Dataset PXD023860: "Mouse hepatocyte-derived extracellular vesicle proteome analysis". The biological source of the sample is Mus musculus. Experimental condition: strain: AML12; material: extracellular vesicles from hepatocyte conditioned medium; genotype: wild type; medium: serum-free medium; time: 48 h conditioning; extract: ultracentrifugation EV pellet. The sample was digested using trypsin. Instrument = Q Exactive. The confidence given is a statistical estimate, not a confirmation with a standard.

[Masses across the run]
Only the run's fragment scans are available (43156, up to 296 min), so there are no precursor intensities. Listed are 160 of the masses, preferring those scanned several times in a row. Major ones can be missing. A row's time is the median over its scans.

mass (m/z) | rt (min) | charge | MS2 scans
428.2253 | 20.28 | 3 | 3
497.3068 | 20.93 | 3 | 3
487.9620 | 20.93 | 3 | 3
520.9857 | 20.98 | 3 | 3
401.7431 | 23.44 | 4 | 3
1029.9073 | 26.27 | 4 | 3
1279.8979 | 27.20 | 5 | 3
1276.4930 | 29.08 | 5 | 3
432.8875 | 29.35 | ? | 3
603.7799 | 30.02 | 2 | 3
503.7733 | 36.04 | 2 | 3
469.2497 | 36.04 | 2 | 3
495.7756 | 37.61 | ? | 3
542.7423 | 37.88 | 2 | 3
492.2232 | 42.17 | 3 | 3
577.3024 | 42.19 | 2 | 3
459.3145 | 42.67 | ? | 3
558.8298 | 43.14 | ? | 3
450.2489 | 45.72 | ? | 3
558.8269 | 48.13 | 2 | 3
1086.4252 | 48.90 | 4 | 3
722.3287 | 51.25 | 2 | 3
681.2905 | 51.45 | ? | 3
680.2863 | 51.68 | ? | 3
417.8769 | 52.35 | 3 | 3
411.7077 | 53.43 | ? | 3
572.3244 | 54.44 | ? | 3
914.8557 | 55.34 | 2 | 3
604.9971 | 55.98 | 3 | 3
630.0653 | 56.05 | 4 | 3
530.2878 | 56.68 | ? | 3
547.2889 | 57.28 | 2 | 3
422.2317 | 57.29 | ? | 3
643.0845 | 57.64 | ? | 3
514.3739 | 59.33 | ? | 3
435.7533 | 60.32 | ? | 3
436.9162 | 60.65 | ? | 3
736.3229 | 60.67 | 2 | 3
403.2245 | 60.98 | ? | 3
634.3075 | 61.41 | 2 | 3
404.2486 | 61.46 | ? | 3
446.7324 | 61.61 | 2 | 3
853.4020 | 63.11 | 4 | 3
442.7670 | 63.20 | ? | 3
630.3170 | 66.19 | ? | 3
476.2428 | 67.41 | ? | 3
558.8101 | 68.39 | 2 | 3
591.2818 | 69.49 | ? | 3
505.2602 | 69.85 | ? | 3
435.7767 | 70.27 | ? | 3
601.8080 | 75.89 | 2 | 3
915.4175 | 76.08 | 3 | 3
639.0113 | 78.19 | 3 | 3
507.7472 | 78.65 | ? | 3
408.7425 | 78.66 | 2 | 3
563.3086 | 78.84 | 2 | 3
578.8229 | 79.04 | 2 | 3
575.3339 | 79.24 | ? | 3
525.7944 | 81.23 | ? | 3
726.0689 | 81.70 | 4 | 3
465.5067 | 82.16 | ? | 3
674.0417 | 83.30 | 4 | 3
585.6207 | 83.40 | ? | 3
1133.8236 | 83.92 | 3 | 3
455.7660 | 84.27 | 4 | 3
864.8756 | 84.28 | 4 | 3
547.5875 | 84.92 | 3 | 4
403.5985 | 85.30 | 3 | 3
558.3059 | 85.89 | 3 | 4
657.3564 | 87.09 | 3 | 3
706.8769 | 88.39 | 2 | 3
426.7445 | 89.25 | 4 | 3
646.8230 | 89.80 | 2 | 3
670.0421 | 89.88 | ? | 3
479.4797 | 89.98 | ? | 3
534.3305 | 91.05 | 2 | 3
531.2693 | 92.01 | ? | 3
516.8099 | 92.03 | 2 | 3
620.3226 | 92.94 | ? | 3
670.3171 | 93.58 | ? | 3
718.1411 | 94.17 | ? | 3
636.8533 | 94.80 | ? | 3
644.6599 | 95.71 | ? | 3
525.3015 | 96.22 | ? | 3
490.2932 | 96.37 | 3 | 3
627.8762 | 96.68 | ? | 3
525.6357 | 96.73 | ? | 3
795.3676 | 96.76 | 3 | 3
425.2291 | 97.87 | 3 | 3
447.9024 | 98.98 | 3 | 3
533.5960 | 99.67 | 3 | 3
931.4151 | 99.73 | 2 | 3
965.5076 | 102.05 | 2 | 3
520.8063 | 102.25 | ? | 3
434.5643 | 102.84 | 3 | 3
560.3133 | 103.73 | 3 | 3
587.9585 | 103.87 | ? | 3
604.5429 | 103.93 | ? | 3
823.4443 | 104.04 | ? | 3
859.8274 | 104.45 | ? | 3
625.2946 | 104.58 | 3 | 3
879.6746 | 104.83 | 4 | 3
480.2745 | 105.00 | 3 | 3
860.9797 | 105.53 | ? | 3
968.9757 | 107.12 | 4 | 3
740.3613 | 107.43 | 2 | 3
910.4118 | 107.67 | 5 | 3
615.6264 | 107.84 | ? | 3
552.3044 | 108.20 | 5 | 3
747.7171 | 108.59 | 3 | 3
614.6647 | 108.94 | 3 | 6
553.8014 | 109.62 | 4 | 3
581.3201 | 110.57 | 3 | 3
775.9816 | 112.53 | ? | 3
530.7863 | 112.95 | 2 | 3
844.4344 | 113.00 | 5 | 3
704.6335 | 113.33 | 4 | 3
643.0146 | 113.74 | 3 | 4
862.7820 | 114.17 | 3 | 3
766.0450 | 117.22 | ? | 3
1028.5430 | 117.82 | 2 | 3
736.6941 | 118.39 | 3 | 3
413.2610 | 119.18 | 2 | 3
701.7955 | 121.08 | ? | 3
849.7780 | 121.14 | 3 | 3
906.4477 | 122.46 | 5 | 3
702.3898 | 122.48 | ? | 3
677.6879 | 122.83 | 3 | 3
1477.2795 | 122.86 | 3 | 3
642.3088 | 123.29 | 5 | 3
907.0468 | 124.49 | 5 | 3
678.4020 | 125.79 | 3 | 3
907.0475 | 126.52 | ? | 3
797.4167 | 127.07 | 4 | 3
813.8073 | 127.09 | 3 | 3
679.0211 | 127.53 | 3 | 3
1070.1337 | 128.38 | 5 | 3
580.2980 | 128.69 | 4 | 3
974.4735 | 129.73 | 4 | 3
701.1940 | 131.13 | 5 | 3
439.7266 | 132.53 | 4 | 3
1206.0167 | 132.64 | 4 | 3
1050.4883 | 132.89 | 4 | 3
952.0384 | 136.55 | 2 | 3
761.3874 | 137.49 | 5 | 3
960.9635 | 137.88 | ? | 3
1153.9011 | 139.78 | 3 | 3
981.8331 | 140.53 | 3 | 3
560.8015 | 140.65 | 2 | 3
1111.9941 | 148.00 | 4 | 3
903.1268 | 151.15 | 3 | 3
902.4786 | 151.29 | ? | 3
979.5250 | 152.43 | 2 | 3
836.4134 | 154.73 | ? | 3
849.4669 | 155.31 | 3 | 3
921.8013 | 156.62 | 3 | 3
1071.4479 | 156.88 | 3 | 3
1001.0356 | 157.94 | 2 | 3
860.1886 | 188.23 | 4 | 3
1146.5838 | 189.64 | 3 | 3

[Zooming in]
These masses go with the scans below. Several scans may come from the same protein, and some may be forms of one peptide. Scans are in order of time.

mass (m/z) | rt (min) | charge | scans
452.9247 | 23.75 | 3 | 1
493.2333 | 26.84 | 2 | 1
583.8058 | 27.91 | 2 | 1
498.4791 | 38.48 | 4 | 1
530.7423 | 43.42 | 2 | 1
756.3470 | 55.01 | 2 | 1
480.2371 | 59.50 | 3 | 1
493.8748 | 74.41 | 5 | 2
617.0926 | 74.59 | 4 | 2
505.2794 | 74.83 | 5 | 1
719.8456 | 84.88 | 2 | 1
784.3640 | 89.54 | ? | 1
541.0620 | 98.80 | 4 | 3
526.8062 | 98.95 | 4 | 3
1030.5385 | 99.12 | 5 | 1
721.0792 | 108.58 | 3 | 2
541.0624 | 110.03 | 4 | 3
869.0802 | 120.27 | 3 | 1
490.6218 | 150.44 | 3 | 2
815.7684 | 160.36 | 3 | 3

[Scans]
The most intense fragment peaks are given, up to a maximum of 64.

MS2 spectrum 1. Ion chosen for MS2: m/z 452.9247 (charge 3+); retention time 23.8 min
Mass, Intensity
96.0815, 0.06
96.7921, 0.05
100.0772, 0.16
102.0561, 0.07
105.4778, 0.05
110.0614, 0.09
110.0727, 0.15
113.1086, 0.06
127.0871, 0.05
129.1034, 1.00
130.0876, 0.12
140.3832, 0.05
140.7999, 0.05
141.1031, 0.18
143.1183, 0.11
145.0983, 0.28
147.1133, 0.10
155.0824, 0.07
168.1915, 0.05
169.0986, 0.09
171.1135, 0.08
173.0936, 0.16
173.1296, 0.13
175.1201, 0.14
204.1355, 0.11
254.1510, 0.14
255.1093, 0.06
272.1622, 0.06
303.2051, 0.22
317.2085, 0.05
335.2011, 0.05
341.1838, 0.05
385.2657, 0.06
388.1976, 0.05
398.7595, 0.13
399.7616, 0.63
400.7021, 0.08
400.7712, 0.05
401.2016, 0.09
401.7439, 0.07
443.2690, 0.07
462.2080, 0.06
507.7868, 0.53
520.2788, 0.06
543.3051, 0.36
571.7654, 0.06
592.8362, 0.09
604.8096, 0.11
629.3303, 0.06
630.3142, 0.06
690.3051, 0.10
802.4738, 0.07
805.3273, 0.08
Assigned peaks: {"129.1034": "y1-H2O", "130.0876": "y1-NH3", "145.0983": "a2", "147.1133": "y1", "155.0824": "b2-H2O", "173.0936": "b2", "204.1355": "y2", "254.1510": "b3-H2O", "272.1622": "b3", "303.2051": "y3", "341.1838": "PDK internal", "401.2016": "y4-NH3", "401.7439": "y7^2", "507.7868": "y9^2", "543.3051": "y10^2", "592.8362": "y11^2", "802.4738": "y7"}
Top hit: ATVAPDKKQDVGK
Confidence: 0.99
Source protein: Bifunctional glutamate/proline--tRNA ligase (Eprs1, Q8CGC7)

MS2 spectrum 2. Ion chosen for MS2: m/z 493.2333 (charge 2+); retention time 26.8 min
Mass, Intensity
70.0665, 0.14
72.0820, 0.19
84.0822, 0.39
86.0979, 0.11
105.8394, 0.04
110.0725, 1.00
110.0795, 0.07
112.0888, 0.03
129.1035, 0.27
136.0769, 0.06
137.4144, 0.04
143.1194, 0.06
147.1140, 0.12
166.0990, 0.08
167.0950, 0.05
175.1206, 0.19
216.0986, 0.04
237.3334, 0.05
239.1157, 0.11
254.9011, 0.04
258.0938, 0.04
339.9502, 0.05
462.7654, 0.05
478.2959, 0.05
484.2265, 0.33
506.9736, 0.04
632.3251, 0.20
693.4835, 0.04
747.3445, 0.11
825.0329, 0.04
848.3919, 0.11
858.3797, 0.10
Assigned peaks: {"70.0665": "imm. P", "86.0979": "imm. L/I", "110.0725": "imm. H", "112.0888": "imm. R-NH3", "175.1206": "y1", "239.1157": "b2", "258.0938": "PC(cam) internal", "484.2265": "precursor-H2O^2", "632.3251": "y5", "747.3445": "y6", "848.3919": "y7"}
Top hit: HTDSPC(cam)LR
Confidence: 0.95
Source protein: Aspartyl aminopeptidase (Dnpep, Q9Z2W0)

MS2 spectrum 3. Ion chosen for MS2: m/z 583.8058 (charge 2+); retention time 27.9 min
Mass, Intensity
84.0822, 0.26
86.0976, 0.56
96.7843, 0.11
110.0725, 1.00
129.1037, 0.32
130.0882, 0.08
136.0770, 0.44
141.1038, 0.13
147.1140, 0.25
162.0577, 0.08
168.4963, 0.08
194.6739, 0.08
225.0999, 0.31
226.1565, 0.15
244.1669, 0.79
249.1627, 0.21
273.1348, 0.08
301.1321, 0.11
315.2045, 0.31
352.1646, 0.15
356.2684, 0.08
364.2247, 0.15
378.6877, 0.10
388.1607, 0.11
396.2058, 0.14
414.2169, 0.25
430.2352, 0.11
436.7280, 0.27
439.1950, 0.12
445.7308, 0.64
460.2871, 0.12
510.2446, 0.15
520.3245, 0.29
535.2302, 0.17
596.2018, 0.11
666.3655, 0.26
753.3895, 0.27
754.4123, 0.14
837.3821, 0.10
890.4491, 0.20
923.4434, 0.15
Assigned peaks: {"84.0822": "imm. K-NH3", "86.0976": "imm. L/I", "110.0725": "imm. H", "129.1037": "y1-H2O", "130.0882": "y1-NH3", "136.0770": "imm. Y", "147.1140": "y1", "225.0999": "HS internal", "226.1565": "y2-H2O", "244.1669": "y2", "249.1627": "a2", "273.1348": "YH-CO internal", "301.1321": "YH internal", "315.2045": "y3", "352.1646": "HVD internal", "396.2058": "b3-H2O", "414.2169": "b3", "430.2352": "y4", "436.7280": "y8-H2O^2", "439.1950": "SHVD internal", "445.7308": "y8^2", "666.3655": "y6", "753.3895": "y7", "890.4491": "y8", "923.4434": "b8"}
Top hit: IYHSHVDAPK
Confidence: 0.99
Source protein: Ceruloplasmin (Cp, Q61147)

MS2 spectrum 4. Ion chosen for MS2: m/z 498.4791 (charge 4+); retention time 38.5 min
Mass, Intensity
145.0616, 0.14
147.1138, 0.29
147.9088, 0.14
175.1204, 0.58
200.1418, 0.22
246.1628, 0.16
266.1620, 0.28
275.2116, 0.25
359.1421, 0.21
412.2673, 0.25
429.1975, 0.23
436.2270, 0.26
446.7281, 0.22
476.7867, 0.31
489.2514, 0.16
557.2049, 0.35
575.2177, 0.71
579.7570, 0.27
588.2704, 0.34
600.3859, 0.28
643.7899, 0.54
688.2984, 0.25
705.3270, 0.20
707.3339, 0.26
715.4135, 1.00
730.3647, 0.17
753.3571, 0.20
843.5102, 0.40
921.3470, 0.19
Assigned peaks: {"145.0616": "GS internal", "147.1138": "y1", "266.1620": "HK internal", "275.2116": "y2", "359.1421": "b3", "412.2673": "y3", "436.2270": "y7^2", "557.2049": "b5-H2O", "575.2177": "b5", "579.7570": "y10-NH3^2", "588.2704": "y10^2", "643.7899": "y11-NH3^2", "688.2984": "b6"}
Top hit: C(cam)PTSEIQC(cam)GSGEC(cam)IHKK
Confidence: 0.99
Source protein: Very low-density lipoprotein receptor (Vldlr, P98156)

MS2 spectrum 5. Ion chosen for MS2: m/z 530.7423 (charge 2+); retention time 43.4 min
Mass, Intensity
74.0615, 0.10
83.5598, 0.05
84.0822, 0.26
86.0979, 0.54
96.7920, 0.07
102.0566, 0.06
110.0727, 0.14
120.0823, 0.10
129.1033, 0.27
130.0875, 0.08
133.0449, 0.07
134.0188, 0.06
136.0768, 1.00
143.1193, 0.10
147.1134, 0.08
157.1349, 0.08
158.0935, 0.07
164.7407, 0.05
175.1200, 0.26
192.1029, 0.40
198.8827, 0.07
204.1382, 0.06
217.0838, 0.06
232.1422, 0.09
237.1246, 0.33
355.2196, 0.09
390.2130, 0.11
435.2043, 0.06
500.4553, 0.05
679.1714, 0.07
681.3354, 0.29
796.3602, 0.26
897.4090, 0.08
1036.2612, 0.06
Assigned peaks: {"74.0615": "imm. T", "120.0823": "imm. F", "136.0768": "imm. Y", "158.0935": "y1-NH3", "175.1200": "y1", "217.0838": "TD internal", "237.1246": "a2", "390.2130": "y3", "681.3354": "y6", "796.3602": "y7", "897.4090": "y8"}
Top hit: YTDGSFTNR
Confidence: 0.99
Source protein: Ceruloplasmin (Cp, Q61147)

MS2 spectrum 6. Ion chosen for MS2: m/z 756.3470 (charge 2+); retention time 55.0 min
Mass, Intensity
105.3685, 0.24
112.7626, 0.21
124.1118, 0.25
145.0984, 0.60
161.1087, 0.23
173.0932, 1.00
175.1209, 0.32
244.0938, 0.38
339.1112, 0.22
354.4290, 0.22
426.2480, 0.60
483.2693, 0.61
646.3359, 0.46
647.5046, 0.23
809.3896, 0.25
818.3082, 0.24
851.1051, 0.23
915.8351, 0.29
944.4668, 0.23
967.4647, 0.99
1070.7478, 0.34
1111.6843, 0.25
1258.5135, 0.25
Assigned peaks: {"145.0984": "a2", "173.0932": "b2", "175.1209": "y1", "244.0938": "EN internal", "426.2480": "y4", "483.2693": "y5", "646.3359": "y6", "809.3896": "y7", "967.4647": "y9"}
Top hit: TAENEGTYYGPPGR
Confidence: 0.99
Source protein: Ceruloplasmin (Cp, Q61147)

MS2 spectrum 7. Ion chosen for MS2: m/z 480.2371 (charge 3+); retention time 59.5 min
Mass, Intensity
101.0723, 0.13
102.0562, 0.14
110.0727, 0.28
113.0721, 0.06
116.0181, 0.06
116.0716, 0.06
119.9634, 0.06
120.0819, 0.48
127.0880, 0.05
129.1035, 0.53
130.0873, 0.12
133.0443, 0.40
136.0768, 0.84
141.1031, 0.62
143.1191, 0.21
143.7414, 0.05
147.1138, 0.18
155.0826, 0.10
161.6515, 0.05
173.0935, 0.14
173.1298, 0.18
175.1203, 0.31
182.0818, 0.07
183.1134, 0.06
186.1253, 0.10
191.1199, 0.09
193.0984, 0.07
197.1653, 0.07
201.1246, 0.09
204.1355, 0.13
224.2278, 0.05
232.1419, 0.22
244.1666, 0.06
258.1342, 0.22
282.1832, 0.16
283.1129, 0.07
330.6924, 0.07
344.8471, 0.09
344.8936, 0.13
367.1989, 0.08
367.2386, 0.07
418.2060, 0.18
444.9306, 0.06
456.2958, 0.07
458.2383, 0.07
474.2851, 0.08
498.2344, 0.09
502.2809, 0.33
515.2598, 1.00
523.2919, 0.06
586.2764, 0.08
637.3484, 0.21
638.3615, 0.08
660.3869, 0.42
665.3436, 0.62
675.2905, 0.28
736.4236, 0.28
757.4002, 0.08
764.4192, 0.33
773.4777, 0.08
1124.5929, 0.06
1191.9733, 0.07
Assigned peaks: {"102.0562": "imm. E", "120.0819": "imm. F", "127.0880": "PG-CO internal", "133.0443": "imm. C(cam)", "136.0768": "imm. Y", "155.0826": "PG internal", "175.1203": "y1", "232.1419": "y2", "258.1342": "y5^2", "418.2060": "y4", "474.2851": "a4", "498.2344": "y5-NH3", "502.2809": "b4", "515.2598": "y5", "637.3484": "a5", "665.3436": "b5", "675.2905": "y6", "736.4236": "a6", "764.4192": "b6"}
Top hit: RTPFYVC(cam)PGEGR
Confidence: 0.99
Source protein: DNA segment, Chr 17, human D6S56E 5 (D17H6S56E-5, A0ABJ3HKP8)

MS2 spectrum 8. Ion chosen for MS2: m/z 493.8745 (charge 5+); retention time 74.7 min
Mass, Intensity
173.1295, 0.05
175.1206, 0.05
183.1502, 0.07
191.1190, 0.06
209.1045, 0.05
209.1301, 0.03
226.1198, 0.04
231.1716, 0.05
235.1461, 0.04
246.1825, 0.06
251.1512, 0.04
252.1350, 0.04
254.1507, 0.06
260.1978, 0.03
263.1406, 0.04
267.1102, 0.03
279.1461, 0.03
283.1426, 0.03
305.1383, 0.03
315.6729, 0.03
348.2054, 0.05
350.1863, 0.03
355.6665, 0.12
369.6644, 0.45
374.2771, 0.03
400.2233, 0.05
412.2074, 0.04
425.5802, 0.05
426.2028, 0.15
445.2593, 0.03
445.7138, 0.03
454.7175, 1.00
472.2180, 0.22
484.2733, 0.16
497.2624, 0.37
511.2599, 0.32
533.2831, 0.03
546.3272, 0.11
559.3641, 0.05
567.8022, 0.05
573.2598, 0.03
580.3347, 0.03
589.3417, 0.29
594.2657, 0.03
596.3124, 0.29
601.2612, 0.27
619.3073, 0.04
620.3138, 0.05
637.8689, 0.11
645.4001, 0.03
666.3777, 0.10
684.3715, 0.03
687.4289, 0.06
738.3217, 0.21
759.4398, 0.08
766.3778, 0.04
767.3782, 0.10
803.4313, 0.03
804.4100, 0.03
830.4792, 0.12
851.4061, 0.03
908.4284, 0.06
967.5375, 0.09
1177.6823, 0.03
Assigned peaks: {"209.1045": "HA internal", "246.1825": "y2", "251.1512": "HL internal", "252.1350": "GPP internal", "267.1102": "EH internal", "348.2054": "PIH internal", "369.6644": "b6^2", "374.2771": "y3", "400.2233": "VGDK internal", "425.5802": "y12^3", "426.2028": "b7^2", "445.2593": "PPIH internal", "445.7138": "b8-H2O^2", "454.7175": "b8^2", "472.2180": "b4", "484.2733": "y9^2", "511.2599": "b9^2", "533.2831": "PIHAN internal", "546.3272": "y5", "567.8022": "b10^2", "580.3347": "y11-H2O^2", "589.3417": "y11^2", "596.3124": "b11^2", "601.2612": "b5", "637.8689": "y12^2", "645.4001": "y6", "666.3777": "y13^2", "738.3217": "b6", "759.4398": "y7", "830.4792": "y8", "851.4061": "b7", "908.4284": "b8", "967.5375": "y9", "1177.6823": "y11"}
Top hit: RAEDEHLGILGPPIHANVGDKVK
Confidence: 0.99
Source protein: Ceruloplasmin (Cp, Q61147)

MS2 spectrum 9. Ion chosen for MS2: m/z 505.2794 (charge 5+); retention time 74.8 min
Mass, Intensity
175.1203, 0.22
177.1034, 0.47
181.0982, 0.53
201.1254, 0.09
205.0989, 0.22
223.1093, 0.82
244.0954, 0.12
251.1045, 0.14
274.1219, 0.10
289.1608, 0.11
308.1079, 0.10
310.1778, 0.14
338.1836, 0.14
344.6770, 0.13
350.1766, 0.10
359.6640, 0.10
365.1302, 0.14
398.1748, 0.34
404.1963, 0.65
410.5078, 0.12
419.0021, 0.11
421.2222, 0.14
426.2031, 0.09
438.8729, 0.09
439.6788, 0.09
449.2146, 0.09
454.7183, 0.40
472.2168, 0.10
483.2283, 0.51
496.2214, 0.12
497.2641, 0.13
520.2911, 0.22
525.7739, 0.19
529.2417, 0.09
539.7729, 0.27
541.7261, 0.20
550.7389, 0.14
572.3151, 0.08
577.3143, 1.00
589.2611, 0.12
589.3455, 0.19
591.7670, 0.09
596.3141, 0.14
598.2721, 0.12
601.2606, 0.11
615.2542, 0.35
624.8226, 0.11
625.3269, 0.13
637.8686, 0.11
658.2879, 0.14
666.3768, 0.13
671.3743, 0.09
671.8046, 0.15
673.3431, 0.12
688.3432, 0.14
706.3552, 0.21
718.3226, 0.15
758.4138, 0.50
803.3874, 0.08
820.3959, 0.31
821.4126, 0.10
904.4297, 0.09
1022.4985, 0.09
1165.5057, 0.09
Assigned peaks: {"398.1748": "b6^2", "454.7183": "b7^2", "472.2168": "b4", "483.2283": "b8^2", "539.7729": "b9^2", "589.3455": "y11^2", "596.3141": "b10^2", "601.2606": "b5", "624.8226": "b11^2", "625.3269": "b11^2 isotope", "637.8686": "y12^2", "666.3768": "y13^2", "673.3431": "b12^2"}
Top hit: RAEDEH(cam)LGILGPPIHANVGDKVK
Confidence: 0.20
Could also be: RAE(cam)DEHLGILGPPIHANVGDKVK [0.05]
Same sequence; the site is what is uncertain.
Source protein: Ceruloplasmin (Cp, Q61147), if the peptide is right

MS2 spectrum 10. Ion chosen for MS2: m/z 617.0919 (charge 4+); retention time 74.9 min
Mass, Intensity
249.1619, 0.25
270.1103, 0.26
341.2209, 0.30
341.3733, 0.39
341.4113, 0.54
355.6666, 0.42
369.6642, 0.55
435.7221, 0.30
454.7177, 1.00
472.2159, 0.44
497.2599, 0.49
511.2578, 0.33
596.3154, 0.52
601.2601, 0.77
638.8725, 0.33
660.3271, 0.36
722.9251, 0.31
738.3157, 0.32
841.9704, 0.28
The same neutral mass as scan 8, at another charge and at about the same time. The peaks in common include that scan's b4, b5, b6, b6^2, b8^2, b9^2 and b11^2.
Assigned peaks: {"341.2209": "GILG internal", "369.6642": "b6^2", "454.7177": "b8^2", "472.2159": "b4", "511.2578": "b9^2", "596.3154": "b11^2", "601.2601": "b5", "722.9251": "y14^2", "738.3157": "b6"}
Top hit: RAEDEHLGILGPPIHANVGDKVK
Confidence: 0.90
Source protein: Ceruloplasmin (Cp, Q61147)

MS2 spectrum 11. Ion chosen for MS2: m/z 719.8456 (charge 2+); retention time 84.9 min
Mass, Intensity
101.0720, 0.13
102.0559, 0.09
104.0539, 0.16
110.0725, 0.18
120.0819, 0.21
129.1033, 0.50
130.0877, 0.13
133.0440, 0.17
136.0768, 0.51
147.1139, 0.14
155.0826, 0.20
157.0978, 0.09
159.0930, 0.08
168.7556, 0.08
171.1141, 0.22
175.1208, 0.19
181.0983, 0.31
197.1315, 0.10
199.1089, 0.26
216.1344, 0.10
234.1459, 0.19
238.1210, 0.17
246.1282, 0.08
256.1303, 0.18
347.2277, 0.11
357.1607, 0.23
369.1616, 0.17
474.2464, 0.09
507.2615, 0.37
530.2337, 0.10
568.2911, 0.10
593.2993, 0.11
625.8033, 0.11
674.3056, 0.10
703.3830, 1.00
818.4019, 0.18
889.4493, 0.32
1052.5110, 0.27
Assigned peaks: {"104.0539": "imm. M", "129.1033": "y1-H2O", "130.0877": "y1-NH3", "133.0440": "imm. C(cam)", "136.0768": "imm. Y", "147.1139": "y1", "155.0826": "GP internal", "171.1141": "PT-CO internal", "181.0983": "PT-H2O internal", "199.1089": "PT internal", "216.1344": "y2-H2O", "234.1459": "y2", "238.1210": "GPT-H2O internal", "256.1303": "GPT internal", "347.2277": "y3", "357.1607": "PVC(cam) internal", "369.1616": "b4-H2O", "507.2615": "y4", "625.8033": "y11^2", "703.3830": "y6", "818.4019": "y7", "889.4493": "y8", "1052.5110": "y9"}
Top hit: MGPTYADPVC(cam)LSK
Confidence: 0.99
Source protein: Ceruloplasmin (Cp, Q61147)

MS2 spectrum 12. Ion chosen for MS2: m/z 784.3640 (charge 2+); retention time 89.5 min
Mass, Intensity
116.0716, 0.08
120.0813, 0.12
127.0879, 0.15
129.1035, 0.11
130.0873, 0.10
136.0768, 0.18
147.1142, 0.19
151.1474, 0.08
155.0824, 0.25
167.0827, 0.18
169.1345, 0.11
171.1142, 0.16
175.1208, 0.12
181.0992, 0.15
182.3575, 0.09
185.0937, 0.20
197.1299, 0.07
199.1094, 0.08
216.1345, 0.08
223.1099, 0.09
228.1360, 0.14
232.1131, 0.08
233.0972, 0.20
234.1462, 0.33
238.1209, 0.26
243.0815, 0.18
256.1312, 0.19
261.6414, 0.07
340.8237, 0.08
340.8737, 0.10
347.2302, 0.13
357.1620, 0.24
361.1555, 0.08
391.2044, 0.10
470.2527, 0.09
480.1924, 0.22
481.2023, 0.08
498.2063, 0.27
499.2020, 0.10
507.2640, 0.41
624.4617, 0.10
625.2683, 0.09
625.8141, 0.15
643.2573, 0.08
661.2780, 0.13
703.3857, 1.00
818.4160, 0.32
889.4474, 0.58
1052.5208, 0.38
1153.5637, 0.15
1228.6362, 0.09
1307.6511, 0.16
Relative to scan 11, this peptide measures about 129.04 Da heavier. The peaks in common include scan 11's y2, y3, y4, y6, y7, y8, y9 and y11^2.
Assigned peaks: {"127.0879": "GP-CO internal", "129.1035": "y1-H2O", "130.0873": "y1-NH3", "136.0768": "imm. Y", "147.1142": "y1", "155.0824": "GP internal", "169.1345": "PV-CO internal", "171.1142": "PT-CO internal", "181.0992": "PT-H2O internal", "197.1299": "PV internal", "199.1094": "PT internal", "216.1345": "y2-H2O", "233.0972": "a2", "234.1462": "y2", "238.1209": "GPT-H2O internal", "243.0815": "b2-H2O", "256.1312": "GPT internal", "347.2302": "y3", "357.1620": "PVC(cam) internal", "361.1555": "C(cam)LS internal", "498.2063": "b5-H2O", "507.2640": "y4", "625.8141": "y11^2", "661.2780": "b6-H2O", "703.3857": "y6", "818.4160": "y7", "889.4474": "y8", "1052.5208": "y9", "1153.5637": "y10", "1307.6511": "y12"}
Top hit: EMGPTYADPVC(cam)LSK
Confidence: 0.99
Source protein: Ceruloplasmin (Cp, Q61147)

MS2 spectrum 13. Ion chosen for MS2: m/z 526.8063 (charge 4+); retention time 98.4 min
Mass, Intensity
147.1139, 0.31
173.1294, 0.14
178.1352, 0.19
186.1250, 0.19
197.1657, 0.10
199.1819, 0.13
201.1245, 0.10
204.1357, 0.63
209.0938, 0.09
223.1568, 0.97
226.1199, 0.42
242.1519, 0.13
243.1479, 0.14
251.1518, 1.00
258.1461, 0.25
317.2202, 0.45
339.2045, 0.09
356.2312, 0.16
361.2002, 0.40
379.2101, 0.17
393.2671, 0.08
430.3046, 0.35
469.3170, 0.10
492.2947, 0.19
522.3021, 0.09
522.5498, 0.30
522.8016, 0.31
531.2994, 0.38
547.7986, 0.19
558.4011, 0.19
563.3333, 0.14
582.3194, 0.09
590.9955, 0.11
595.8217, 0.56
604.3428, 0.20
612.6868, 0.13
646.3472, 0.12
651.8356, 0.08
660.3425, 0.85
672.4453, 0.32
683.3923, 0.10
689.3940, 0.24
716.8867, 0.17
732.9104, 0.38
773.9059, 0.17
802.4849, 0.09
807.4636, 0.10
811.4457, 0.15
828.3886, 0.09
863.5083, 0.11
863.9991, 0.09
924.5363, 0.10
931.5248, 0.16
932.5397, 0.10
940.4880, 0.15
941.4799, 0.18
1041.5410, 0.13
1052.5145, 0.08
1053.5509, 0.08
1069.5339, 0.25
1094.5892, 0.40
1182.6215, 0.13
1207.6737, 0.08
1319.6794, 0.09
Assigned peaks: {"147.1139": "y1", "186.1250": "y2-H2O", "204.1357": "y2", "223.1568": "a2", "242.1519": "LQ internal", "243.1479": "NK internal", "251.1518": "b2", "317.2202": "y3", "356.2312": "LNK internal", "361.2002": "b3-H2O", "379.2101": "b3", "393.2671": "y7^2", "430.3046": "y4", "469.3170": "LNKL internal", "492.2947": "b4", "522.5498": "precursor-NH3^4", "522.8016": "precursor-NH3^4 isotope", "531.2994": "b9^2", "558.4011": "y5", "563.3333": "b5", "595.8217": "b10^2", "651.8356": "b11-NH3^2", "660.3425": "b11^2", "672.4453": "y6", "716.8867": "b12^2", "773.9059": "b13^2", "863.5083": "y15^2", "1319.6794": "b11"}
Top hit: HLQLAIRNDEELNKLLGK
Confidence: 0.99
Source protein: Histone H2A type 2-A (Hist2h2aa1, Q6GSS7) (or a close relative)
Probably co-isolated: ISGLIYEETRGVLK [z=3] - b2 201.1245, b3 258.1461, y7 802.4849, y8 931.5248, y9 1094.5892, y10 1207.6737

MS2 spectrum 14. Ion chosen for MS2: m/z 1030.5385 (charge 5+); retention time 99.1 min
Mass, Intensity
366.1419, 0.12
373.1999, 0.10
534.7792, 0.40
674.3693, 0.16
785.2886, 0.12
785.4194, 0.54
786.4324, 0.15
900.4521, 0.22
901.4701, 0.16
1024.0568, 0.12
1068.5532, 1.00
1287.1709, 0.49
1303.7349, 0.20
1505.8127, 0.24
Assigned peaks: nothing assigned
Top hit: unknown

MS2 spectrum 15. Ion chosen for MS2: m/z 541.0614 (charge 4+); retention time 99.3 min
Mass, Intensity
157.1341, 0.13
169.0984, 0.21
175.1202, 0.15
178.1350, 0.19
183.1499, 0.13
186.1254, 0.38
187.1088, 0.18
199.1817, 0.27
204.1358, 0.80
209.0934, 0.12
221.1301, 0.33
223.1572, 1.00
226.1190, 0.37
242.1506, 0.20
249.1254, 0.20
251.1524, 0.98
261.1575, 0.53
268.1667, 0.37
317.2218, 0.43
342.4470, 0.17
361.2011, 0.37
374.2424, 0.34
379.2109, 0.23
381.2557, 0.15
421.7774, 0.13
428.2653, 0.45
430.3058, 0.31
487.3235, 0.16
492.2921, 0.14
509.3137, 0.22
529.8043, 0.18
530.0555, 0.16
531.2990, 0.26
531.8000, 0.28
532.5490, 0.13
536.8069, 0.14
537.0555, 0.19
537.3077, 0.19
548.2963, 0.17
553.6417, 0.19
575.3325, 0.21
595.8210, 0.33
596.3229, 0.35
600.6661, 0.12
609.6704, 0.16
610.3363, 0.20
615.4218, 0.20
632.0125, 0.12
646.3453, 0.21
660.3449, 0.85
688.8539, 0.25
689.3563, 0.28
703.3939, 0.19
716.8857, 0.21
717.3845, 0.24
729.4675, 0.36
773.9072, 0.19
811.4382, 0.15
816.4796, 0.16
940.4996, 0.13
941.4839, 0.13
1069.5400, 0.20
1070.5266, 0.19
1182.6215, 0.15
Compared with scan 13, the neutral mass is about 57.02 Da heavier. The peaks in common include that scan's b9^2, b10^2, b11^2, b12^2, b13^2, y2, y3 and y4. Shifted by that mass, divided by the ion's charge: that scan's y5 to 615.4218, y6 to 729.4675, y7^2 to 421.7774.
Assigned peaks: {"186.1254": "y2-H2O", "187.1088": "y2-NH3", "204.1358": "y2", "223.1572": "a2", "242.1506": "LQ internal", "251.1524": "b2", "317.2218": "y3", "361.2011": "b3-H2O", "379.2109": "b3", "421.7774": "y7^2", "430.3058": "y4", "492.2921": "b4", "531.2990": "b9^2", "531.8000": "b9^2 isotope", "536.8069": "precursor-NH3^4", "537.0555": "precursor-NH3^4 isotope", "537.3077": "precursor-NH3^4 2nd isotope", "595.8210": "b10^2", "596.3229": "b10^2 isotope", "615.4218": "y5", "660.3449": "b11^2", "716.8857": "b12^2", "717.3845": "b12^2 isotope", "729.4675": "y6", "773.9072": "b13^2"}
Top hit: HLQLAIRNDEELNK(cam)LLGK
Confidence: 0.60
Could also be: HLQLAIRNDEELNKLLGK(cam) [0.15]
Same sequence; the site is what is uncertain.
Source protein: Histone H2A type 2-A (Hist2h2aa1, Q6GSS7) (or a close relative), if the peptide is right

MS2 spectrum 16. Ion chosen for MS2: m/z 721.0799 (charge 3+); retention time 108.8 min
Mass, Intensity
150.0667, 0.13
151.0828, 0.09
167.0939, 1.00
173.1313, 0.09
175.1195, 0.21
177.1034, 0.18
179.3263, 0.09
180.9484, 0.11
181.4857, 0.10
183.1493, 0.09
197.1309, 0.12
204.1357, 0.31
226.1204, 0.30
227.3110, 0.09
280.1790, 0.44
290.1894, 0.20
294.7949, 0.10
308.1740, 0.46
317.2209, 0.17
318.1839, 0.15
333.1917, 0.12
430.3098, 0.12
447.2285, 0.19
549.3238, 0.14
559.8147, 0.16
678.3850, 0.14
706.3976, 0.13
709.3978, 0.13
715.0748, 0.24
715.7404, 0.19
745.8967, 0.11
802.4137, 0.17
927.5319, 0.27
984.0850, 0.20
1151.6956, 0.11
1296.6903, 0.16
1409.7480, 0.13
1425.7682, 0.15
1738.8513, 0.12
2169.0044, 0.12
Assigned peaks: {"167.0939": "a1", "204.1357": "y2", "280.1790": "a2", "308.1740": "b2", "317.2209": "y3", "430.3098": "y4", "549.3238": "b4", "559.8147": "b9^2", "706.3976": "y12-NH3^2", "715.0748": "precursor-H2O^3", "802.4137": "b13^2", "927.5319": "y16^2", "984.0850": "y17^2"}
Top hit: H(cam)LQLAIRNDEELNKLLGK
Confidence: 0.35
Could also be: (cam)-HLQLAIRNDEELNKLLGK [0.05]
Same sequence; the site is what is uncertain.
Source protein: Histone H2A type 2-A (Hist2h2aa1, Q6GSS7) (or a close relative), if the peptide is right

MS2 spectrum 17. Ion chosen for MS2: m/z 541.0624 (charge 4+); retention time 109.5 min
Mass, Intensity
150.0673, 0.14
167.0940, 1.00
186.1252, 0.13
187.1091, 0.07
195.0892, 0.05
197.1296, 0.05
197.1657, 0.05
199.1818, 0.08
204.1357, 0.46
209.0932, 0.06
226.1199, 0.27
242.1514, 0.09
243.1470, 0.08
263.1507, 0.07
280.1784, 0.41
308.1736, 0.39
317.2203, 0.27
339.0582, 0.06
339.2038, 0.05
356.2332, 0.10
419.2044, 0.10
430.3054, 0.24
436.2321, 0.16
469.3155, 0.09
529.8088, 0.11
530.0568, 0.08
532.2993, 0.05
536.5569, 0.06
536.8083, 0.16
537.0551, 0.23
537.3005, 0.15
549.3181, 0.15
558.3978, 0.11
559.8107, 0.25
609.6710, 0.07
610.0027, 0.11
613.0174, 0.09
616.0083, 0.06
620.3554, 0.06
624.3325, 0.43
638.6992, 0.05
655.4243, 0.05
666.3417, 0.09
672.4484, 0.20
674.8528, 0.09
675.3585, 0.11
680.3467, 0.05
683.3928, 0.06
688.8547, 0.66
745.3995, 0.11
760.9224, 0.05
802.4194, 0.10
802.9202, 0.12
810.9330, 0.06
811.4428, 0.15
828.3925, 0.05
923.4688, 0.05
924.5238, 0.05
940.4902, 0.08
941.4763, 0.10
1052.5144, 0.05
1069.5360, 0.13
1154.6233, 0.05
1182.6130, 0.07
Against scan 13, this peptide measures about 57.02 Da heavier. Recurring here: scan 13's y2, y3, y4, y5 and y6. Shifted by that mass, divided by the ion's charge: scan 13's b2 to 308.1736, b3 to 436.2321, b4 to 549.3181, b5 to 620.3554, b9^2 to 559.8107.
Assigned peaks: {"167.0940": "a1", "186.1252": "y2-H2O", "187.1091": "y2-NH3", "195.0892": "b1", "204.1357": "y2", "242.1514": "LQ internal", "243.1470": "NK internal", "280.1784": "a2", "308.1736": "b2", "317.2203": "y3", "356.2332": "LNK internal", "419.2044": "b3-NH3", "430.3054": "y4", "436.2321": "b3", "469.3155": "LNKL internal", "536.5569": "precursor-H2O^4", "536.8083": "precursor-NH3^4", "537.0551": "precursor-NH3^4 isotope", "549.3181": "b4", "558.3978": "y5", "559.8107": "b9^2", "620.3554": "b5", "624.3325": "b10^2", "655.4243": "y6-NH3", "672.4484": "y6", "680.3467": "b11-NH3^2", "688.8547": "b11^2", "745.3995": "b12^2", "802.4194": "b13^2", "802.9202": "b13^2 isotope"}
Top hit: (cam)-HLQLAIRNDEELNKLLGK
Confidence: 0.50
Could also be: H(cam)LQLAIRNDEELNKLLGK [0.35]
Same sequence; the site is what is uncertain.
Source protein: Histone H2A type 2-A (Hist2h2aa1, Q6GSS7) (or a close relative)

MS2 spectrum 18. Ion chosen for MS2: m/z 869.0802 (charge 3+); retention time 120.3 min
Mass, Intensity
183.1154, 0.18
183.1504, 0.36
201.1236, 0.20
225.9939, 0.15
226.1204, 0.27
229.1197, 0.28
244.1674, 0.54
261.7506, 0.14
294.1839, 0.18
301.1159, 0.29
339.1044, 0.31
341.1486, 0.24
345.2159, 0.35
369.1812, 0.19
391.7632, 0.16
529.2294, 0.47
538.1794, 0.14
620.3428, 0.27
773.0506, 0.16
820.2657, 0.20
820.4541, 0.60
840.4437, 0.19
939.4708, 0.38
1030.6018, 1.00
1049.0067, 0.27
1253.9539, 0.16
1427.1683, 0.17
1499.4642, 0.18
Assigned peaks: {"201.1236": "a2", "229.1197": "b2", "244.1674": "y2", "301.1159": "DAN internal", "345.2159": "y3", "529.2294": "b5", "620.3428": "y5", "1030.6018": "y9"}
Top hit: LDANDLGGPC(cam)SSNC(cam)NPITVQFTPK
Confidence: 0.90
Source protein: DNA segment, Chr 17, human D6S56E 5 (D17H6S56E-5, A0ABJ3HKP8)

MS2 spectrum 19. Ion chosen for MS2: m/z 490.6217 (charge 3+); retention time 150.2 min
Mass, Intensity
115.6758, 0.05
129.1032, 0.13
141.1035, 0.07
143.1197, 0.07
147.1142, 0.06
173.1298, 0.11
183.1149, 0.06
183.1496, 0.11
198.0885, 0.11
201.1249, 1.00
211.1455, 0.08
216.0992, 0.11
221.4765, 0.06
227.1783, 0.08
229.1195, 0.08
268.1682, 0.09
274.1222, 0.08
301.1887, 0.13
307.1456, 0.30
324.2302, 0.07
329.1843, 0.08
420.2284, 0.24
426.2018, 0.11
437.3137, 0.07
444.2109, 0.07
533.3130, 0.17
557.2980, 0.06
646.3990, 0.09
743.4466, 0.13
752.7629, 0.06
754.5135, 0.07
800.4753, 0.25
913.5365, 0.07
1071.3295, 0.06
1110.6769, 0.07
Assigned peaks: {"129.1032": "y1-H2O", "147.1142": "y1", "183.1496": "PL-CO internal", "198.0885": "ASG-H2O internal", "201.1249": "a2", "211.1455": "PL internal", "216.0992": "ASG internal", "227.1783": "LI internal", "229.1195": "b2", "268.1682": "IGP internal", "274.1222": "LC(cam) internal", "307.1456": "y2", "324.2302": "PLI internal", "329.1843": "IASG internal", "420.2284": "y3", "426.2018": "b5-H2O", "437.3137": "PLIL internal", "444.2109": "b5", "533.3130": "y4", "557.2980": "b6", "646.3990": "y5", "743.4466": "y6", "800.4753": "y7"}
Top hit: DIASGLIGPLILC(cam)K
Confidence: 0.99
Source protein: Ceruloplasmin (Cp, Q61147)

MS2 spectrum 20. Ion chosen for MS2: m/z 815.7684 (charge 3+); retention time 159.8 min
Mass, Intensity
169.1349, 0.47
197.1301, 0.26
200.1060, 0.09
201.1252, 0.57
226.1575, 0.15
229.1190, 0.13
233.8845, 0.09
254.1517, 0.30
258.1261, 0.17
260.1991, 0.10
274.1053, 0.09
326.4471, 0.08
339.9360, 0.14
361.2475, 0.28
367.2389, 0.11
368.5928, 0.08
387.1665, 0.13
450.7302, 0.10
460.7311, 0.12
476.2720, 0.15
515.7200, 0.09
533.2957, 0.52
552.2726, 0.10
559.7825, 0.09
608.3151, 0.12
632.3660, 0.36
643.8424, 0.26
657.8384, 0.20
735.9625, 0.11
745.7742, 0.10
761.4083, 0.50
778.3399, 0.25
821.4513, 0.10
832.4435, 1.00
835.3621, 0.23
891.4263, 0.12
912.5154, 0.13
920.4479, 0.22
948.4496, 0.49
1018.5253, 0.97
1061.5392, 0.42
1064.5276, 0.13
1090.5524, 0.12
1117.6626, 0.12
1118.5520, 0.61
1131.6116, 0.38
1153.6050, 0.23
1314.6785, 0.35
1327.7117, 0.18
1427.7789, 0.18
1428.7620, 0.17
Assigned peaks: {"169.1349": "PV-CO internal", "197.1301": "PV internal", "201.1252": "EV-CO internal", "229.1190": "EV internal", "254.1517": "GPV internal", "258.1261": "WA internal", "260.1991": "y2", "274.1053": "GDT internal", "361.2475": "y3", "367.2389": "LGPV internal", "387.1665": "WAE internal", "476.2720": "y4", "533.2957": "y5", "559.7825": "b11^2", "608.3151": "b12^2", "632.3660": "y6", "657.8384": "b13^2", "761.4083": "y7", "778.3399": "b7", "832.4435": "y8", "835.3621": "b8", "920.4479": "a9", "948.4496": "b9", "1018.5253": "y9", "1061.5392": "b10", "1090.5524": "a11", "1118.5520": "b11", "1131.6116": "y10", "1314.6785": "b13", "1427.7789": "b14"}
Top hit: GPDEEHLGILGPVIWAEVGDTIK
Confidence: 0.99
Source protein: Ceruloplasmin (Cp, Q61147)

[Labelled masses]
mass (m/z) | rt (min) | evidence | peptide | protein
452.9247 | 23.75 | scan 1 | ATVAPDKKQDVGK | Eprs1
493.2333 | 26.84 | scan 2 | HTDSPC(cam)LR | Dnpep
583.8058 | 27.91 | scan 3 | IYHSHVDAPK | Cp
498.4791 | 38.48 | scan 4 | C(cam)PTSEIQC(cam)GSGEC(cam)IHKK | Vldlr
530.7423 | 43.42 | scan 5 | YTDGSFTNR | Cp
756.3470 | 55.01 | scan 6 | TAENEGTYYGPPGR | Cp
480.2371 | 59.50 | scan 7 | RTPFYVC(cam)PGEGR | D17H6S56E-5
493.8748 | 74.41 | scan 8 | RAEDEHLGILGPPIHANVGDKVK | Cp
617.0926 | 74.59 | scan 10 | RAEDEHLGILGPPIHANVGDKVK | Cp
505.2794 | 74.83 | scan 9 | RAEDEH(cam)LGILGPPIHANVGDKVK (only a guess) | Cp, if the peptide is right
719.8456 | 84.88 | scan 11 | MGPTYADPVC(cam)LSK | Cp
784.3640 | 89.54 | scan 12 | EMGPTYADPVC(cam)LSK | Cp
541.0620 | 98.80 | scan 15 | HLQLAIRNDEELNK(cam)LLGK (uncertain) | Hist2h2aa1 (or a close relative), if the peptide is right
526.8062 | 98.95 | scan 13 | HLQLAIRNDEELNKLLGK | Hist2h2aa1 (or a close relative)
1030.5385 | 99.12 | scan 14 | unknown | -
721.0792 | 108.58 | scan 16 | H(cam)LQLAIRNDEELNKLLGK (only a guess) | Hist2h2aa1 (or a close relative), if the peptide is right
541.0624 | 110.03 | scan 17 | (cam)-HLQLAIRNDEELNKLLGK (site uncertain) | Hist2h2aa1 (or a close relative)
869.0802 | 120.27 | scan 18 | LDANDLGGPC(cam)SSNC(cam)NPITVQFTPK | D17H6S56E-5
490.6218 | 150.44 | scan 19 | DIASGLIGPLILC(cam)K | Cp
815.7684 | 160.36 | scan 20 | GPDEEHLGILGPVIWAEVGDTIK | Cp

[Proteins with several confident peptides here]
- Scans 3, 5, 6, 8, 10, 11, 12, 19 and 20: 8 peptides of Ceruloplasmin (Cp, Q61147). These scans cover residues 177-200, 427-435, 439-461, 482-495, 519-532 and 794-816 of its 1061 residues. Scan 9 may belong here too.
- Scans 7 and 18: 2 peptides of DNA segment, Chr 17, human D6S56E 5 (D17H6S56E-5, A0ABJ3HKP8). These scans cover residues 146-157 and 216-239 of its 621 residues.